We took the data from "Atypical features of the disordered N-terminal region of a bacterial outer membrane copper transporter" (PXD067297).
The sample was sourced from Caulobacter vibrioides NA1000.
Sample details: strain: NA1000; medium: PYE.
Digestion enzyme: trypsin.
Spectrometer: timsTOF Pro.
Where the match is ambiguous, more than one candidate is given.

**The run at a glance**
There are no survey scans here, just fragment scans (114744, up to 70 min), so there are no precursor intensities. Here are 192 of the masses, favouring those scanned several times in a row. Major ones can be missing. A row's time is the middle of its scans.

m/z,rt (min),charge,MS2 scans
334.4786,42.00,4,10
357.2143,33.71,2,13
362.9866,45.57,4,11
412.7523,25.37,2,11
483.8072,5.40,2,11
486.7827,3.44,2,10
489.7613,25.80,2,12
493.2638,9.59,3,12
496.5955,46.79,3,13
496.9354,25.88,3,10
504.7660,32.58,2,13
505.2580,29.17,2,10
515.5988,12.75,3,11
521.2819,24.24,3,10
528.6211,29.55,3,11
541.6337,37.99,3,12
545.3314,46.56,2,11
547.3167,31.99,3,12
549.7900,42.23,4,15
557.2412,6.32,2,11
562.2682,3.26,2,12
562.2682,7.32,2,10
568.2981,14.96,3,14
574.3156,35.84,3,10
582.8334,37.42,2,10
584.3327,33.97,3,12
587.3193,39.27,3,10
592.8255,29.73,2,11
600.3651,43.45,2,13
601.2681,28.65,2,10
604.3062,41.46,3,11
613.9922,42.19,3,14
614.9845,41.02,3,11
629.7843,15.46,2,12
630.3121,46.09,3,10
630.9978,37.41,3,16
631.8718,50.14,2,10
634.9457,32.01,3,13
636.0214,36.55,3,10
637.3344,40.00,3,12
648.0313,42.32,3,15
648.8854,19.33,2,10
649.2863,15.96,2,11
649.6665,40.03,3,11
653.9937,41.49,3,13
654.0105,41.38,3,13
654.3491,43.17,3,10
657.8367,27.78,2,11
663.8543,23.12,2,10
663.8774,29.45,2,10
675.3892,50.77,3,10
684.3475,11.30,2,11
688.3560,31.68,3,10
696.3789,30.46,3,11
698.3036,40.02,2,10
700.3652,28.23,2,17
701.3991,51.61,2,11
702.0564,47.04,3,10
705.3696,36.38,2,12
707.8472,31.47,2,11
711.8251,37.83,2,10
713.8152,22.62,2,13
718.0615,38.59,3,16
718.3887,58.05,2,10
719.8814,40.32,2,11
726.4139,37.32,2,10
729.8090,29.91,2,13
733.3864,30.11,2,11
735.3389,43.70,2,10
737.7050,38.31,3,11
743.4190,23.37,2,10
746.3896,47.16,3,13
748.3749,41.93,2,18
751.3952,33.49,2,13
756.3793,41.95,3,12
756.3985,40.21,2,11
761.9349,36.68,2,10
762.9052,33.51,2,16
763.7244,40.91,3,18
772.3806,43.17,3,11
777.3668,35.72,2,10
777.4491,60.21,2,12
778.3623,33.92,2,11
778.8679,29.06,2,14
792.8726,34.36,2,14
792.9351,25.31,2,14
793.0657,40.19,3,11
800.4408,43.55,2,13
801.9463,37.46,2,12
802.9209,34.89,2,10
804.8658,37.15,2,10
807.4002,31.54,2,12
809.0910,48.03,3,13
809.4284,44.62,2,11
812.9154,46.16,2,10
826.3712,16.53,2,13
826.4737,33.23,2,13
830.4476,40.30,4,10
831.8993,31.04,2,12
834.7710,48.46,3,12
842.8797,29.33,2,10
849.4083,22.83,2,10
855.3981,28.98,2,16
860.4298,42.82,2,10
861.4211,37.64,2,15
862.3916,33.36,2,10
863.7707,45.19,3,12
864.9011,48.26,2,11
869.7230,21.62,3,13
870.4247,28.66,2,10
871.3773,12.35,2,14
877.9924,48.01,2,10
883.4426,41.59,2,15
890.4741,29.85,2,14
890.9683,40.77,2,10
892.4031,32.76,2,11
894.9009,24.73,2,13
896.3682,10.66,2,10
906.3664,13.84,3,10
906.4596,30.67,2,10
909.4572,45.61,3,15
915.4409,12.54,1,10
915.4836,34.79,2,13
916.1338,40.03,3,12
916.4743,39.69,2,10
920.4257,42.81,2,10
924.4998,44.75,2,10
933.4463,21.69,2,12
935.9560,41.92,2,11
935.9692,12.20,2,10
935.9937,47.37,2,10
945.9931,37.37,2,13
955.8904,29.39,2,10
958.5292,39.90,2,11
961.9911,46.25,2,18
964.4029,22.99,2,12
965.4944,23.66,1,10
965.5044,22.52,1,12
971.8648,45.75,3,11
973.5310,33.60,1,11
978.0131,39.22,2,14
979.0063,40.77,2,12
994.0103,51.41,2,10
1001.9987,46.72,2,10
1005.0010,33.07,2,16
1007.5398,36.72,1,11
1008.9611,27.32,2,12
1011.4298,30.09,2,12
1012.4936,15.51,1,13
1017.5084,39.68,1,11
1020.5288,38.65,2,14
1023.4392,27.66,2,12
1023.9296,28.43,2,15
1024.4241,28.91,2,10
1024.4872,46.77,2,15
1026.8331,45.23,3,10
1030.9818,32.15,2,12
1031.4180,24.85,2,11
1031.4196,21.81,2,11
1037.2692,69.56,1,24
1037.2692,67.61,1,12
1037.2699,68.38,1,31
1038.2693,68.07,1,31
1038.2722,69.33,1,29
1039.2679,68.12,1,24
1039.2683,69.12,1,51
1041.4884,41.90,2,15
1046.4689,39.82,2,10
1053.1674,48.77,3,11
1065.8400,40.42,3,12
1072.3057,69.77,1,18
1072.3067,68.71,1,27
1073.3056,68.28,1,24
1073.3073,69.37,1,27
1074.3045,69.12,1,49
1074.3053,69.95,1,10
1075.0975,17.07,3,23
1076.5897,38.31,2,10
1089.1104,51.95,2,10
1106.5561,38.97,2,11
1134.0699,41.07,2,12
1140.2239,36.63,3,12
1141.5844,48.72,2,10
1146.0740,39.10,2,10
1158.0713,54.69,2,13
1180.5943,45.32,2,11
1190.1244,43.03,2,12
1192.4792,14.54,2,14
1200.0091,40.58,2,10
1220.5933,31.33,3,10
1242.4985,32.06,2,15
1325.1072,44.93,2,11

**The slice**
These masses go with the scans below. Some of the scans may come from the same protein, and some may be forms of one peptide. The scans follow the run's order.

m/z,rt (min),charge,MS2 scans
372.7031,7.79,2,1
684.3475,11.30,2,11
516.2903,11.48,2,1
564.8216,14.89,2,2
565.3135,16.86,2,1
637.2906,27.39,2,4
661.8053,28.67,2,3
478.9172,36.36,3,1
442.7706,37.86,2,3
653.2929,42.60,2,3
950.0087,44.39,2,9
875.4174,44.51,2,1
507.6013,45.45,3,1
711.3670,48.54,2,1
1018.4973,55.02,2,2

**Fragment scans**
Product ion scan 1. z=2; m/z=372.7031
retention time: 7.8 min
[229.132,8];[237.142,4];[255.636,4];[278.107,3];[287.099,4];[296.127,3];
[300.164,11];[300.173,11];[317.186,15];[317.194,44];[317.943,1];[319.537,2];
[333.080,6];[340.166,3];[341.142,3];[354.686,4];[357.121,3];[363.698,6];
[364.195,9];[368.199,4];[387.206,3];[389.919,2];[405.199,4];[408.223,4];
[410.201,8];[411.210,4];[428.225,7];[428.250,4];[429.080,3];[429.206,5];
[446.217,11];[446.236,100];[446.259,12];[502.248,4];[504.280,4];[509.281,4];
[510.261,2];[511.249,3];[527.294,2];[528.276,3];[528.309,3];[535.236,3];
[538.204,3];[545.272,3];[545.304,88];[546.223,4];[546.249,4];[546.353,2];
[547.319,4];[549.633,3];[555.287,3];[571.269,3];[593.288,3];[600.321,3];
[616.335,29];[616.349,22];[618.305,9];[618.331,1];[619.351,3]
What it could be:
- QAVEAAR	0.99
Source protein: Multifunctional fatty acid oxidation complex subunit alpha FadJ (CCNA_00074, A0A0H3C4F3)
Fragment annotation: 446.236: y4; 545.304: y5; 317.194: y3; 616.335: y6; 300.164: y3-NH3; 364.195: precursor-NH3^2; 410.201: b4-H2O; 229.132: y2-NH3; 428.225: y4-H2O; 363.698: precursor-H2O^2; 429.206: y4-NH3; 528.276: y5-NH3; 527.294: y5-H2O

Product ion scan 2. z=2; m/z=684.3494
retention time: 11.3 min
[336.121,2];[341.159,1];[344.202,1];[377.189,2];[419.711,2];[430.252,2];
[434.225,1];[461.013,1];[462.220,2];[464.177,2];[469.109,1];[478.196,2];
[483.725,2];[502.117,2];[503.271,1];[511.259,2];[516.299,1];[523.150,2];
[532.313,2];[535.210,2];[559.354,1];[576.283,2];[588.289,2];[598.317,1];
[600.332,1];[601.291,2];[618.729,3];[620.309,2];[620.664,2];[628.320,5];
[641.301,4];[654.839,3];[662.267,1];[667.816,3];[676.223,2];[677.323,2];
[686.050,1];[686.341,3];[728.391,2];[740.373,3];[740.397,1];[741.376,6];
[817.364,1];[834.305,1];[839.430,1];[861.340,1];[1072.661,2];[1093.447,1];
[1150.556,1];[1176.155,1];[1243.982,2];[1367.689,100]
What it could be:
- GSGRPADVPPSEAK	0.90
Source protein: Multifunctional fatty acid oxidation complex subunit alpha FadJ (CCNA_00074, A0A0H3C4F3)
Fragment annotation: 1367.689: precursor; 641.301: b7; 740.373: b8; 511.259: b11^2; 341.159: b4-NH3; 434.225: y4; 1150.556: b12

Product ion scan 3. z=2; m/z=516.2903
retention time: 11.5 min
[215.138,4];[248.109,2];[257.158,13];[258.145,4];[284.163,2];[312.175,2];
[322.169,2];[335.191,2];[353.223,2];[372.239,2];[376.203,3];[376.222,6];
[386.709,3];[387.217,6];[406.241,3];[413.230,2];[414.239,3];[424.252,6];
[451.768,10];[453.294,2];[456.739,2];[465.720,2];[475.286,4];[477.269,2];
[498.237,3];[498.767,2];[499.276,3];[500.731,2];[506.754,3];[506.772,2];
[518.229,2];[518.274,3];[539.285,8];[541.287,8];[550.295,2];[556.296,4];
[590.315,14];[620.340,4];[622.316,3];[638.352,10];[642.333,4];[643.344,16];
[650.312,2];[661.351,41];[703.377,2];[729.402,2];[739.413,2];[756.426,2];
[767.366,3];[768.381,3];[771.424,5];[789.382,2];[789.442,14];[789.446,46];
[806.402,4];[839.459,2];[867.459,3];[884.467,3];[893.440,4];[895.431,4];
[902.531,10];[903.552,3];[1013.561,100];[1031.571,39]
What it could be:
- EIKADVTQK	0.99
Source protein: Multifunctional fatty acid oxidation complex subunit alpha FadJ (CCNA_00074, A0A0H3C4F3)
Fragment annotation: 789.446: y7; 661.351: y6; 1031.571: precursor; 643.344: y6-H2O; 590.315: y5; 451.768: y8^2; 902.531: y8; 638.352: b6-H2O; 539.285: b5-H2O; 376.222: y3; 424.252: b4-H2O; 215.138: a2; 475.286: y4; 258.145: y2-NH3; 386.709: y7-NH3^2; 867.459: b8-H2O

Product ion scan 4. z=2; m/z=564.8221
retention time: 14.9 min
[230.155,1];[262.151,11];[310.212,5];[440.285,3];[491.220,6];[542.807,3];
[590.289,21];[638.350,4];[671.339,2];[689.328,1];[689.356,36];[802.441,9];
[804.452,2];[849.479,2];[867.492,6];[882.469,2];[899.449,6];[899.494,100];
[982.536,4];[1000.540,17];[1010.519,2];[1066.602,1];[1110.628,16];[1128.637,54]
What it could be:
- KTPIVVNDSR	0.99
Source protein: Multifunctional fatty acid oxidation complex subunit alpha FadJ (CCNA_00074, A0A0H3C4F3)
Fragment annotation: 899.494: y8; 1128.637: precursor; 689.356: y6; 590.289: y5; 1000.540: y9; 262.151: y2; 802.441: y7; 491.220: y4; 867.492: b8; 310.212: int PIV; 638.350: int PIVVND; 982.536: y9-H2O; 440.285: b4; 882.469: y8-NH3; 849.479: b8-H2O

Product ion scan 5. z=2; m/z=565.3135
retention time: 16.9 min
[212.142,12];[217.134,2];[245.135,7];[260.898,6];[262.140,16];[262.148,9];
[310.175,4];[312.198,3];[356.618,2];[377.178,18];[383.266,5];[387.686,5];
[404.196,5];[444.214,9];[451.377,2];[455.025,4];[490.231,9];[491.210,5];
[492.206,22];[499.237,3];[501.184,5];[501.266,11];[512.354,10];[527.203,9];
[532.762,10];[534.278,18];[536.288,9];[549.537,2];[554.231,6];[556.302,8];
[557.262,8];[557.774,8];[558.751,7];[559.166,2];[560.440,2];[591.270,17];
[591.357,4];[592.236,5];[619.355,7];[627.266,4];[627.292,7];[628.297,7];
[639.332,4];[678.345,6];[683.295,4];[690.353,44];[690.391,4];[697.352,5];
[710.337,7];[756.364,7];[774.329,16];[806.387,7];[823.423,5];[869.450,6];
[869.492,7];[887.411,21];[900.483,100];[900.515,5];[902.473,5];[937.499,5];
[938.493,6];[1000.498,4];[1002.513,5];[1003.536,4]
Relative to scan 4, the neutral mass is about 0.98 Da heavier. Shared peaks include scan 4's y2. Moved by the same mass: scan 4's y4 to 492.206, y5 to 591.270, y6 to 690.353, y8 to 900.483.
What it could be:
- KTPIVVN(+0.98)DSR	0.99
Source protein: Multifunctional fatty acid oxidation complex subunit alpha FadJ (CCNA_00074, A0A0H3C4F3)
Fragment annotation: 900.483: y8; 690.353: y6; 492.206: y4; 377.178: y3; 591.270: y5; 212.142: b2-H2O; 501.266: y9^2; 262.148: y2; 556.302: precursor-H2O^2; 938.493: b9-NH3; 937.499: b9-H2O; 310.175: b3-NH3; 639.332: int PIVVN(+0.98)D

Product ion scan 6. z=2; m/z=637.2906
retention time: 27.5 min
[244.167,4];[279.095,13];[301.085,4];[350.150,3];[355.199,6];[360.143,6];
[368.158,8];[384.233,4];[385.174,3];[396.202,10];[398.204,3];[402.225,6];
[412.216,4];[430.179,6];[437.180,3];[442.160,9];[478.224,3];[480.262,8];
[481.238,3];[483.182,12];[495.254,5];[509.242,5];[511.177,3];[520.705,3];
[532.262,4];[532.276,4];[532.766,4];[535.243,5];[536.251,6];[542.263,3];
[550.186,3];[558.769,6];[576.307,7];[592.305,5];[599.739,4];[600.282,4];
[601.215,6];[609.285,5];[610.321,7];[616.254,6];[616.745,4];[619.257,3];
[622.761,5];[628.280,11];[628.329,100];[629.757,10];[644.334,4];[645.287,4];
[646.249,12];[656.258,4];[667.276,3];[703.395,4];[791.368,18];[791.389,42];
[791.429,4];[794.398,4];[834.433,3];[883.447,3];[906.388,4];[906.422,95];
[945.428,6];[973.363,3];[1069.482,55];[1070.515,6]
What it could be:
- GFYDYPETGPK	0.99
Source protein: Multifunctional fatty acid oxidation complex subunit alpha FadJ (CCNA_00074, A0A0H3C4F3)
Fragment annotation: 628.329: y6; 906.422: y8; 1069.482: y9; 791.389: y7; 279.095: int YD; 646.249: b5; 483.182: b4; 628.280: precursor-H2O^2; 396.202: y7^2; 442.160: int YDY; 368.158: b3; 610.321: y6-H2O; 535.243: y9^2; 244.167: y2; 350.150: b3-H2O

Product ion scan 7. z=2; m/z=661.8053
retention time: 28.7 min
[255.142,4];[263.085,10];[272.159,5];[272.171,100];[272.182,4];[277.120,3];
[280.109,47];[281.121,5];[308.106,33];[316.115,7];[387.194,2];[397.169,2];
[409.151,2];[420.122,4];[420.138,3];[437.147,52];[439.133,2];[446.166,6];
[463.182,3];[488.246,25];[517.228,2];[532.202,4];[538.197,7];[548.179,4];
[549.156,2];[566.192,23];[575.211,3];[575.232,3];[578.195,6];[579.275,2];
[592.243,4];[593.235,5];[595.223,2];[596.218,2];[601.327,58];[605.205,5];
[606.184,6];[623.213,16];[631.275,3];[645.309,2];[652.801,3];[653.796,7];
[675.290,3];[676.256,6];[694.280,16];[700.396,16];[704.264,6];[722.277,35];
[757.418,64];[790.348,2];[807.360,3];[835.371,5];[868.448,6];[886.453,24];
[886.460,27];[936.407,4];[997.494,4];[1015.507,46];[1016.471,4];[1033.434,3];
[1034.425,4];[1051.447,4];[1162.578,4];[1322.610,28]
What it could be:
- C(+57.02)FEEGVITDPR	0.99
Source protein: Multifunctional fatty acid oxidation complex subunit alpha FadJ (CCNA_00074, A0A0H3C4F3)
Fragment annotation: 272.171: y2; 757.418: y7; 601.327: y5; 437.147: b3; 280.109: a2; 1015.507: y9; 722.277: b6; 308.106: b2; 886.460: y8; 488.246: y4; 566.192: b4; 700.396: y6; 623.213: b5; 694.280: a6; 316.115: int EEG; 538.197: a4; 868.448: y8-H2O; 704.264: b6-H2O; 835.371: b7; 605.205: b5-H2O; 1051.447: b9; 548.179: b4-H2O; 936.407: b8; 997.494: y9-H2O; 255.142: y2-NH3; 1162.578: y10; 277.120: int FE; 1033.434: b9-H2O; 463.182: int FEEG; 652.801: precursor-H2O^2; 409.151: a3; 387.194: y3

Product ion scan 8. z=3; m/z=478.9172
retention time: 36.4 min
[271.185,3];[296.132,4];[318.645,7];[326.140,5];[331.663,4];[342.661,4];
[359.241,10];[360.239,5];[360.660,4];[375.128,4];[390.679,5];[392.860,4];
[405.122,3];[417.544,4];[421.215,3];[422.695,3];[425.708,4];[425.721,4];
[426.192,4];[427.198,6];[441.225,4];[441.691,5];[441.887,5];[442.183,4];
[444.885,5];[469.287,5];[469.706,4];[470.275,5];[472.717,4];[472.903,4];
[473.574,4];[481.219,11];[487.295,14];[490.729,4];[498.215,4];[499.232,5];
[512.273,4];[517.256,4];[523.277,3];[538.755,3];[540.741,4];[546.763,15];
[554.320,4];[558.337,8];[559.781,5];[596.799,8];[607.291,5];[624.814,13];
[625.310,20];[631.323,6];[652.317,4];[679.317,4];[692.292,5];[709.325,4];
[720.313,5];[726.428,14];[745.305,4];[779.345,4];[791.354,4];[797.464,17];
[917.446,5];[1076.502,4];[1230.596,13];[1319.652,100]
What it could be: unidentified

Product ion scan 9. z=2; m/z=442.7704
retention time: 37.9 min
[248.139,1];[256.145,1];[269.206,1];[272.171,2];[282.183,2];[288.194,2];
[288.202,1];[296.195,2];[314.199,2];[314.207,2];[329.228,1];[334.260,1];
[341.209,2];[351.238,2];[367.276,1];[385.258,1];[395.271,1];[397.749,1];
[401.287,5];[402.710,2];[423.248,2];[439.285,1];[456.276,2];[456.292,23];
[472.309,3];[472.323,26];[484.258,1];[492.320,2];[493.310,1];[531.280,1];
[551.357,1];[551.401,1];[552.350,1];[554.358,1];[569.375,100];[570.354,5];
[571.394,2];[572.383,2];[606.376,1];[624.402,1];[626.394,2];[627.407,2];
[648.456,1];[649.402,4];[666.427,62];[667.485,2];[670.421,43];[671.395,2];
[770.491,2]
What it could be:
- FAPPALLR	0.99
Source protein: Multifunctional fatty acid oxidation complex subunit alpha FadJ (CCNA_00074, A0A0H3C4F3)
Fragment annotation: 569.375: y5; 666.427: y6; 472.323: y4; 401.287: y3; 649.402: y6-NH3; 492.320: int PPALL; 282.183: int PAL; 484.258: b5; 288.202: y2; 552.350: y5-NH3
Another precursor seems to contribute: LVTIALPR (2+), giving 272.171: y2; 314.207: b3; 385.258: y3; 456.292: y4; 670.421: y6

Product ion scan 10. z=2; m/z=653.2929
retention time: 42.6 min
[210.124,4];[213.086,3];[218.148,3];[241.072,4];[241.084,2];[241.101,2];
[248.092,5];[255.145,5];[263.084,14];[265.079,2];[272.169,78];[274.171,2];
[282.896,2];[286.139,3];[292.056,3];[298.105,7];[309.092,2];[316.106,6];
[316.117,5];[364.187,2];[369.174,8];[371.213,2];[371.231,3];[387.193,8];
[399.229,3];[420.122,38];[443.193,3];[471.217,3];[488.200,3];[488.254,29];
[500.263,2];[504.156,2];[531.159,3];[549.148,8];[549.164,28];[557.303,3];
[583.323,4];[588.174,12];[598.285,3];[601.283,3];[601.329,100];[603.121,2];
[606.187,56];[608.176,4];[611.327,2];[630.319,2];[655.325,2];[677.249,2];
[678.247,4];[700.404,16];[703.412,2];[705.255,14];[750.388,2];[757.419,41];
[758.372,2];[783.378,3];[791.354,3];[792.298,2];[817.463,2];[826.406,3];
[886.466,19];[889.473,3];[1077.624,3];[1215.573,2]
Against scan 7, the neutral mass is about 17.02 Da lighter. Shared peaks include that scan's y2, y5, y6, y7 and y8. Shifted by that mass: that scan's b3 to 420.122, b4 to 549.164, b5 to 606.187, b6 to 705.255.
What it could be:
- C(+39.99)FEEGVITDPR	0.70
Source protein: Multifunctional fatty acid oxidation complex subunit alpha FadJ (CCNA_00074, A0A0H3C4F3), if the peptide is right
Fragment annotation: 601.329: y5; 272.169: y2; 606.187: b5; 757.419: y7; 420.122: b3; 549.164: b4; 886.466: y8; 700.404: y6; 263.084: a2; 705.255: b6; 588.174: b5-H2O; 255.145: y2-NH3; 583.323: y5-H2O; 213.086: int DP; 286.139: int EGV; 471.217: y4-NH3; 531.159: b4-H2O; 371.231: int GVIT

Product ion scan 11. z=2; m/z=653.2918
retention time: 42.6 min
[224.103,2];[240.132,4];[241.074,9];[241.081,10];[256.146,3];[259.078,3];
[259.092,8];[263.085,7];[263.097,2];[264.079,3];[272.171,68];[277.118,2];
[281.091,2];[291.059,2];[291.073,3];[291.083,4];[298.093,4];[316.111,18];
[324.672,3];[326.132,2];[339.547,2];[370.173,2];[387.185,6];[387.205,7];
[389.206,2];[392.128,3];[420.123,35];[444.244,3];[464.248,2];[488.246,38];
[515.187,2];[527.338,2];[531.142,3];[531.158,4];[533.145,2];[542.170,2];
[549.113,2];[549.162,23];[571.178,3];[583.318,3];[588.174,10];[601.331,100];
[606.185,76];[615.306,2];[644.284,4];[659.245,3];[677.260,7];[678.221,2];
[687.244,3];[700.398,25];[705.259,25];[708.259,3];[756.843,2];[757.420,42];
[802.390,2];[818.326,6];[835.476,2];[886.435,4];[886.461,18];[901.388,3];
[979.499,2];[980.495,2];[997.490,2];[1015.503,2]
Compared with scan 7, the neutral mass is about 17.03 Da lighter. Recurring here: scan 7's y2, y4, y5, y6, y7, y8 and y9. Moved by the same mass: that scan's b2 to 291.083, b3 to 420.123, b4 to 549.162, b5 to 606.185, b6 to 705.259.
What it could be:
- C(+39.99)FEEGVITDPR	0.75
Source protein: Multifunctional fatty acid oxidation complex subunit alpha FadJ (CCNA_00074, A0A0H3C4F3), if the peptide is right
Fragment annotation: 601.331: y5; 606.185: b5; 272.171: y2; 757.420: y7; 488.246: y4; 420.123: b3; 700.398: y6; 705.259: b6; 549.162: b4; 886.461: y8; 316.111: int EEG; 588.174: b5-H2O; 241.081: int EE-H2O; 259.092: int EE; 263.085: a2; 677.260: a6; 644.284: precursor-H2O^2; 531.158: b4-H2O; 291.083: b2; 583.318: y5-H2O; 392.128: a3; 687.244: b6-H2O; 277.118: int FE; 370.173: y3-NH3; 997.490: y9-H2O; 1015.503: y9

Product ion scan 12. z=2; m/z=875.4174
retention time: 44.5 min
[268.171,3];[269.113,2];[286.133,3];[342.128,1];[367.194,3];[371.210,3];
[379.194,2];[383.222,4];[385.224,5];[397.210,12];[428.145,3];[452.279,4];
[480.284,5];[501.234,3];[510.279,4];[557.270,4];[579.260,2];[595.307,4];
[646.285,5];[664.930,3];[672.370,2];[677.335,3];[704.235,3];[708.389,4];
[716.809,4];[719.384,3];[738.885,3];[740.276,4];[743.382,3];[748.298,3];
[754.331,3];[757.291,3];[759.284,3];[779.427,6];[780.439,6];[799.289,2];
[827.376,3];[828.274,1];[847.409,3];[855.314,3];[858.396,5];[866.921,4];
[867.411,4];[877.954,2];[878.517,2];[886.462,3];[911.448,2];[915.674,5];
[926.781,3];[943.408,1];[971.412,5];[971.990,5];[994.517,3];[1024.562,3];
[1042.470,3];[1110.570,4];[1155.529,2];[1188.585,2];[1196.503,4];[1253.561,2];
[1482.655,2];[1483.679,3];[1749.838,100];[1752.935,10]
What it could be:
- GPLEMNDDVALDLGYK	0.90
Source protein: Multifunctional fatty acid oxidation complex subunit alpha FadJ (CCNA_00074, A0A0H3C4F3)
Fragment annotation: 1749.838: precursor; 397.210: b4; 779.427: y7; 971.412: b9; 480.284: y4; 866.921: precursor-NH3^2; 595.307: y5; 708.389: y6; 268.171: b3; 367.194: y3; 855.314: b8-NH3; 1042.470: b10; 1155.529: b11; 379.194: b4-H2O; 1482.655: y13

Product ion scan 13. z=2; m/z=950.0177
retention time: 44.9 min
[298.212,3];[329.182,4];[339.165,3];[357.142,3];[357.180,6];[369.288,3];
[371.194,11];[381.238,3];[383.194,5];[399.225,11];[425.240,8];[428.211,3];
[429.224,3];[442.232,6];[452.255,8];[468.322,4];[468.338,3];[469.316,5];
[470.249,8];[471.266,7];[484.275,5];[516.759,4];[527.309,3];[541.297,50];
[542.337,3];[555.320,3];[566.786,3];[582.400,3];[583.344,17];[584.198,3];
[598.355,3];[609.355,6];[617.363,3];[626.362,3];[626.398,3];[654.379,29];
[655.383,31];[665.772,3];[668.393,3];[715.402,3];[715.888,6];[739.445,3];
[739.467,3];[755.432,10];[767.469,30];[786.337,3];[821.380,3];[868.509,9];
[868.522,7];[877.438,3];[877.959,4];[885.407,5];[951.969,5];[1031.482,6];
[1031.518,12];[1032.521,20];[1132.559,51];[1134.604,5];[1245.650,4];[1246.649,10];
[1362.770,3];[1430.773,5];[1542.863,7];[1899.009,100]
What it could be:
- ADAVLALITPTTDYAHVK	0.90
Source protein: Multifunctional fatty acid oxidation complex subunit alpha FadJ (CCNA_00074, A0A0H3C4F3)
Fragment annotation: 1132.559: y10; 541.297: b6; 767.469: b8; 654.379: b7; 1031.518: y9; 399.225: int DAVL; 868.509: b9; 452.255: b5-H2O; 1542.863: y14; 357.180: b4; 329.182: a4; 1245.650: y11; 339.165: b4-H2O; 298.212: int LAL; 715.402: y13^2; 566.786: y10^2

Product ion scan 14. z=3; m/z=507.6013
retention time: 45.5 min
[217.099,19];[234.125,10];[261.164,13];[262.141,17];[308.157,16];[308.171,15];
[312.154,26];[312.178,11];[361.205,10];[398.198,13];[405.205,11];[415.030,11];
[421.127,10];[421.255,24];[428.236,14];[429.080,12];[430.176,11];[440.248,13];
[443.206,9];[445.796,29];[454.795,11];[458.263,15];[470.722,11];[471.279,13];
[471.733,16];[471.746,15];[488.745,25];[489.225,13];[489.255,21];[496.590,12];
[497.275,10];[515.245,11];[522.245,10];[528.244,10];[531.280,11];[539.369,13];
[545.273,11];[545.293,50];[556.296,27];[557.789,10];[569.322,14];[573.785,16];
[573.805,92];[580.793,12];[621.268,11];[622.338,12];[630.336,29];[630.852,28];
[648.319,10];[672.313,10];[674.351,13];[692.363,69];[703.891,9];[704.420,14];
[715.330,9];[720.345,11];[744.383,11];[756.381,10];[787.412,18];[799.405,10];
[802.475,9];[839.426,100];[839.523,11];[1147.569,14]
What it could be:
- NFIGIHFFSPVDK	0.99
Source protein: Multifunctional fatty acid oxidation complex subunit alpha FadJ (CCNA_00074, A0A0H3C4F3)
Fragment annotation: 839.426: y7; 573.805: y10^2; 692.363: y6; 545.293: y5; 630.336: b11^2; 312.154: int PVD; 488.745: y8^2; 421.255: int IGIH; 262.141: y2; 308.171: int GIH; 458.263: y4; 440.248: y4-H2O; 674.351: y6-H2O; 580.793: b10^2; 361.205: y3; 234.125: a2; 703.891: y12^2

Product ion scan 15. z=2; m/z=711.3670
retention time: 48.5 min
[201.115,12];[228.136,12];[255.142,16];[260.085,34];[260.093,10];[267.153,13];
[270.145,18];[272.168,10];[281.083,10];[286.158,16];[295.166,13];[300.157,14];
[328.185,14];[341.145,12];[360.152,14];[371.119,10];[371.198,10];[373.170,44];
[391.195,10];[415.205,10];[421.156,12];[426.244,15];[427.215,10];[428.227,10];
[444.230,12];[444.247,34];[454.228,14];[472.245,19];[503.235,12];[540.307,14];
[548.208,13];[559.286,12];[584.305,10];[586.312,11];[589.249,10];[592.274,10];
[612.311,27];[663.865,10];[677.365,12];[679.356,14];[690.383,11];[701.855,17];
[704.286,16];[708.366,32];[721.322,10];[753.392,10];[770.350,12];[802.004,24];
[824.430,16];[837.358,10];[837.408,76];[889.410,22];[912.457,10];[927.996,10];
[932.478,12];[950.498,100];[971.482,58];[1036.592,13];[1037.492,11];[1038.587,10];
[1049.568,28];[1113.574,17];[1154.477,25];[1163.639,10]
What it could be:
- GSDLVIEAVFESR	0.99
Source protein: Multifunctional fatty acid oxidation complex subunit alpha FadJ (CCNA_00074, A0A0H3C4F3)
Fragment annotation: 950.498: y8; 837.408: y7; 373.170: b4; 260.085: b3; 444.247: a5; 708.366: y6; 1049.568: y9; 472.245: b5; 300.157: int EAV; 328.185: int DLV; 454.228: b5-H2O; 932.478: y8-H2O; 391.195: y3

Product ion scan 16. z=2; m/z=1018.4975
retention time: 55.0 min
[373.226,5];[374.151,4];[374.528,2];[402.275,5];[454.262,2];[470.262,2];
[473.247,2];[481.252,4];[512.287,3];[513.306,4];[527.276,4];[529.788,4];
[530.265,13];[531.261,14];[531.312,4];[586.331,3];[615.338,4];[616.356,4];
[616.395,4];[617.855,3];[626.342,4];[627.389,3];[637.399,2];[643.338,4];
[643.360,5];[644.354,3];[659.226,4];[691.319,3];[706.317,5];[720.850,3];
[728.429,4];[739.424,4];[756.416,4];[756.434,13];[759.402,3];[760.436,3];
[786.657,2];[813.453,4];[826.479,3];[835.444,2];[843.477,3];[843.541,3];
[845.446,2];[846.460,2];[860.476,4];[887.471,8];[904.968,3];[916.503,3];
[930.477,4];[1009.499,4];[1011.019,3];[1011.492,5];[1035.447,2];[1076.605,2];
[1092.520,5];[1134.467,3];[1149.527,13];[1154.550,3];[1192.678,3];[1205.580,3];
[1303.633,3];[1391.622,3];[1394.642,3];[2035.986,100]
What it could be:
- MGLVEIIMGEETSDEALAK	0.90
Source protein: Multifunctional fatty acid oxidation complex subunit alpha FadJ (CCNA_00074, A0A0H3C4F3)
Fragment annotation: 2035.986: precursor; 1149.527: y11; 756.434: b7; 530.265: b5; 887.471: b8; 1092.520: y10; 402.275: y4; 643.338: b6; 531.312: y5; 513.306: y5-H2O; 1009.499: precursor-H2O^2; 1303.633: b12

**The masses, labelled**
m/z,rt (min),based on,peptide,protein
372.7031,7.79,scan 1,QAVEAAR,Multifunctional fatty acid oxidation complex subunit alpha FadJ (A0A0H3C4F3)
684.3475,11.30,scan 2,GSGRPADVPPSEAK,Multifunctional fatty acid oxidation complex subunit alpha FadJ (A0A0H3C4F3)
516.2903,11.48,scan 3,EIKADVTQK,Multifunctional fatty acid oxidation complex subunit alpha FadJ (A0A0H3C4F3)
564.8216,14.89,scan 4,KTPIVVNDSR,Multifunctional fatty acid oxidation complex subunit alpha FadJ (A0A0H3C4F3)
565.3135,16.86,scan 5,KTPIVVN(+0.98)DSR,Multifunctional fatty acid oxidation complex subunit alpha FadJ (A0A0H3C4F3)
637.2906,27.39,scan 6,GFYDYPETGPK,Multifunctional fatty acid oxidation complex subunit alpha FadJ (A0A0H3C4F3)
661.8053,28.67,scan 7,C(+57.02)FEEGVITDPR,Multifunctional fatty acid oxidation complex subunit alpha FadJ (A0A0H3C4F3)
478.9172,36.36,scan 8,unlabelled,-
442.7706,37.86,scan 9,FAPPALLR,Multifunctional fatty acid oxidation complex subunit alpha FadJ (A0A0H3C4F3)
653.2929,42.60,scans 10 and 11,C(+39.99)FEEGVITDPR (uncertain),"Multifunctional fatty acid oxidation complex subunit alpha FadJ (A0A0H3C4F3), if the peptide is right"
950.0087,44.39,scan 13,ADAVLALITPTTDYAHVK,Multifunctional fatty acid oxidation complex subunit alpha FadJ (A0A0H3C4F3)
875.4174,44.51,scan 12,GPLEMNDDVALDLGYK,Multifunctional fatty acid oxidation complex subunit alpha FadJ (A0A0H3C4F3)
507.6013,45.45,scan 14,NFIGIHFFSPVDK,Multifunctional fatty acid oxidation complex subunit alpha FadJ (A0A0H3C4F3)
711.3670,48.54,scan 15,GSDLVIEAVFESR,Multifunctional fatty acid oxidation complex subunit alpha FadJ (A0A0H3C4F3)
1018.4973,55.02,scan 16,MGLVEIIMGEETSDEALAK,Multifunctional fatty acid oxidation complex subunit alpha FadJ (A0A0H3C4F3)

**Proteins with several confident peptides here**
- Scans 1, 2, 3, 4, 5, 6, 7, 9, 12, 13, 14, 15 and 16: 12 peptides of Multifunctional fatty acid oxidation complex subunit alpha FadJ (CCNA_00074, A0A0H3C4F3). These scans cover residues 311-324, 384-423, 455-486, 496-505, 545-560, 599-609, 642-659 and 705-712 of its 733 residues. Scans 10 and 11 may belong here too.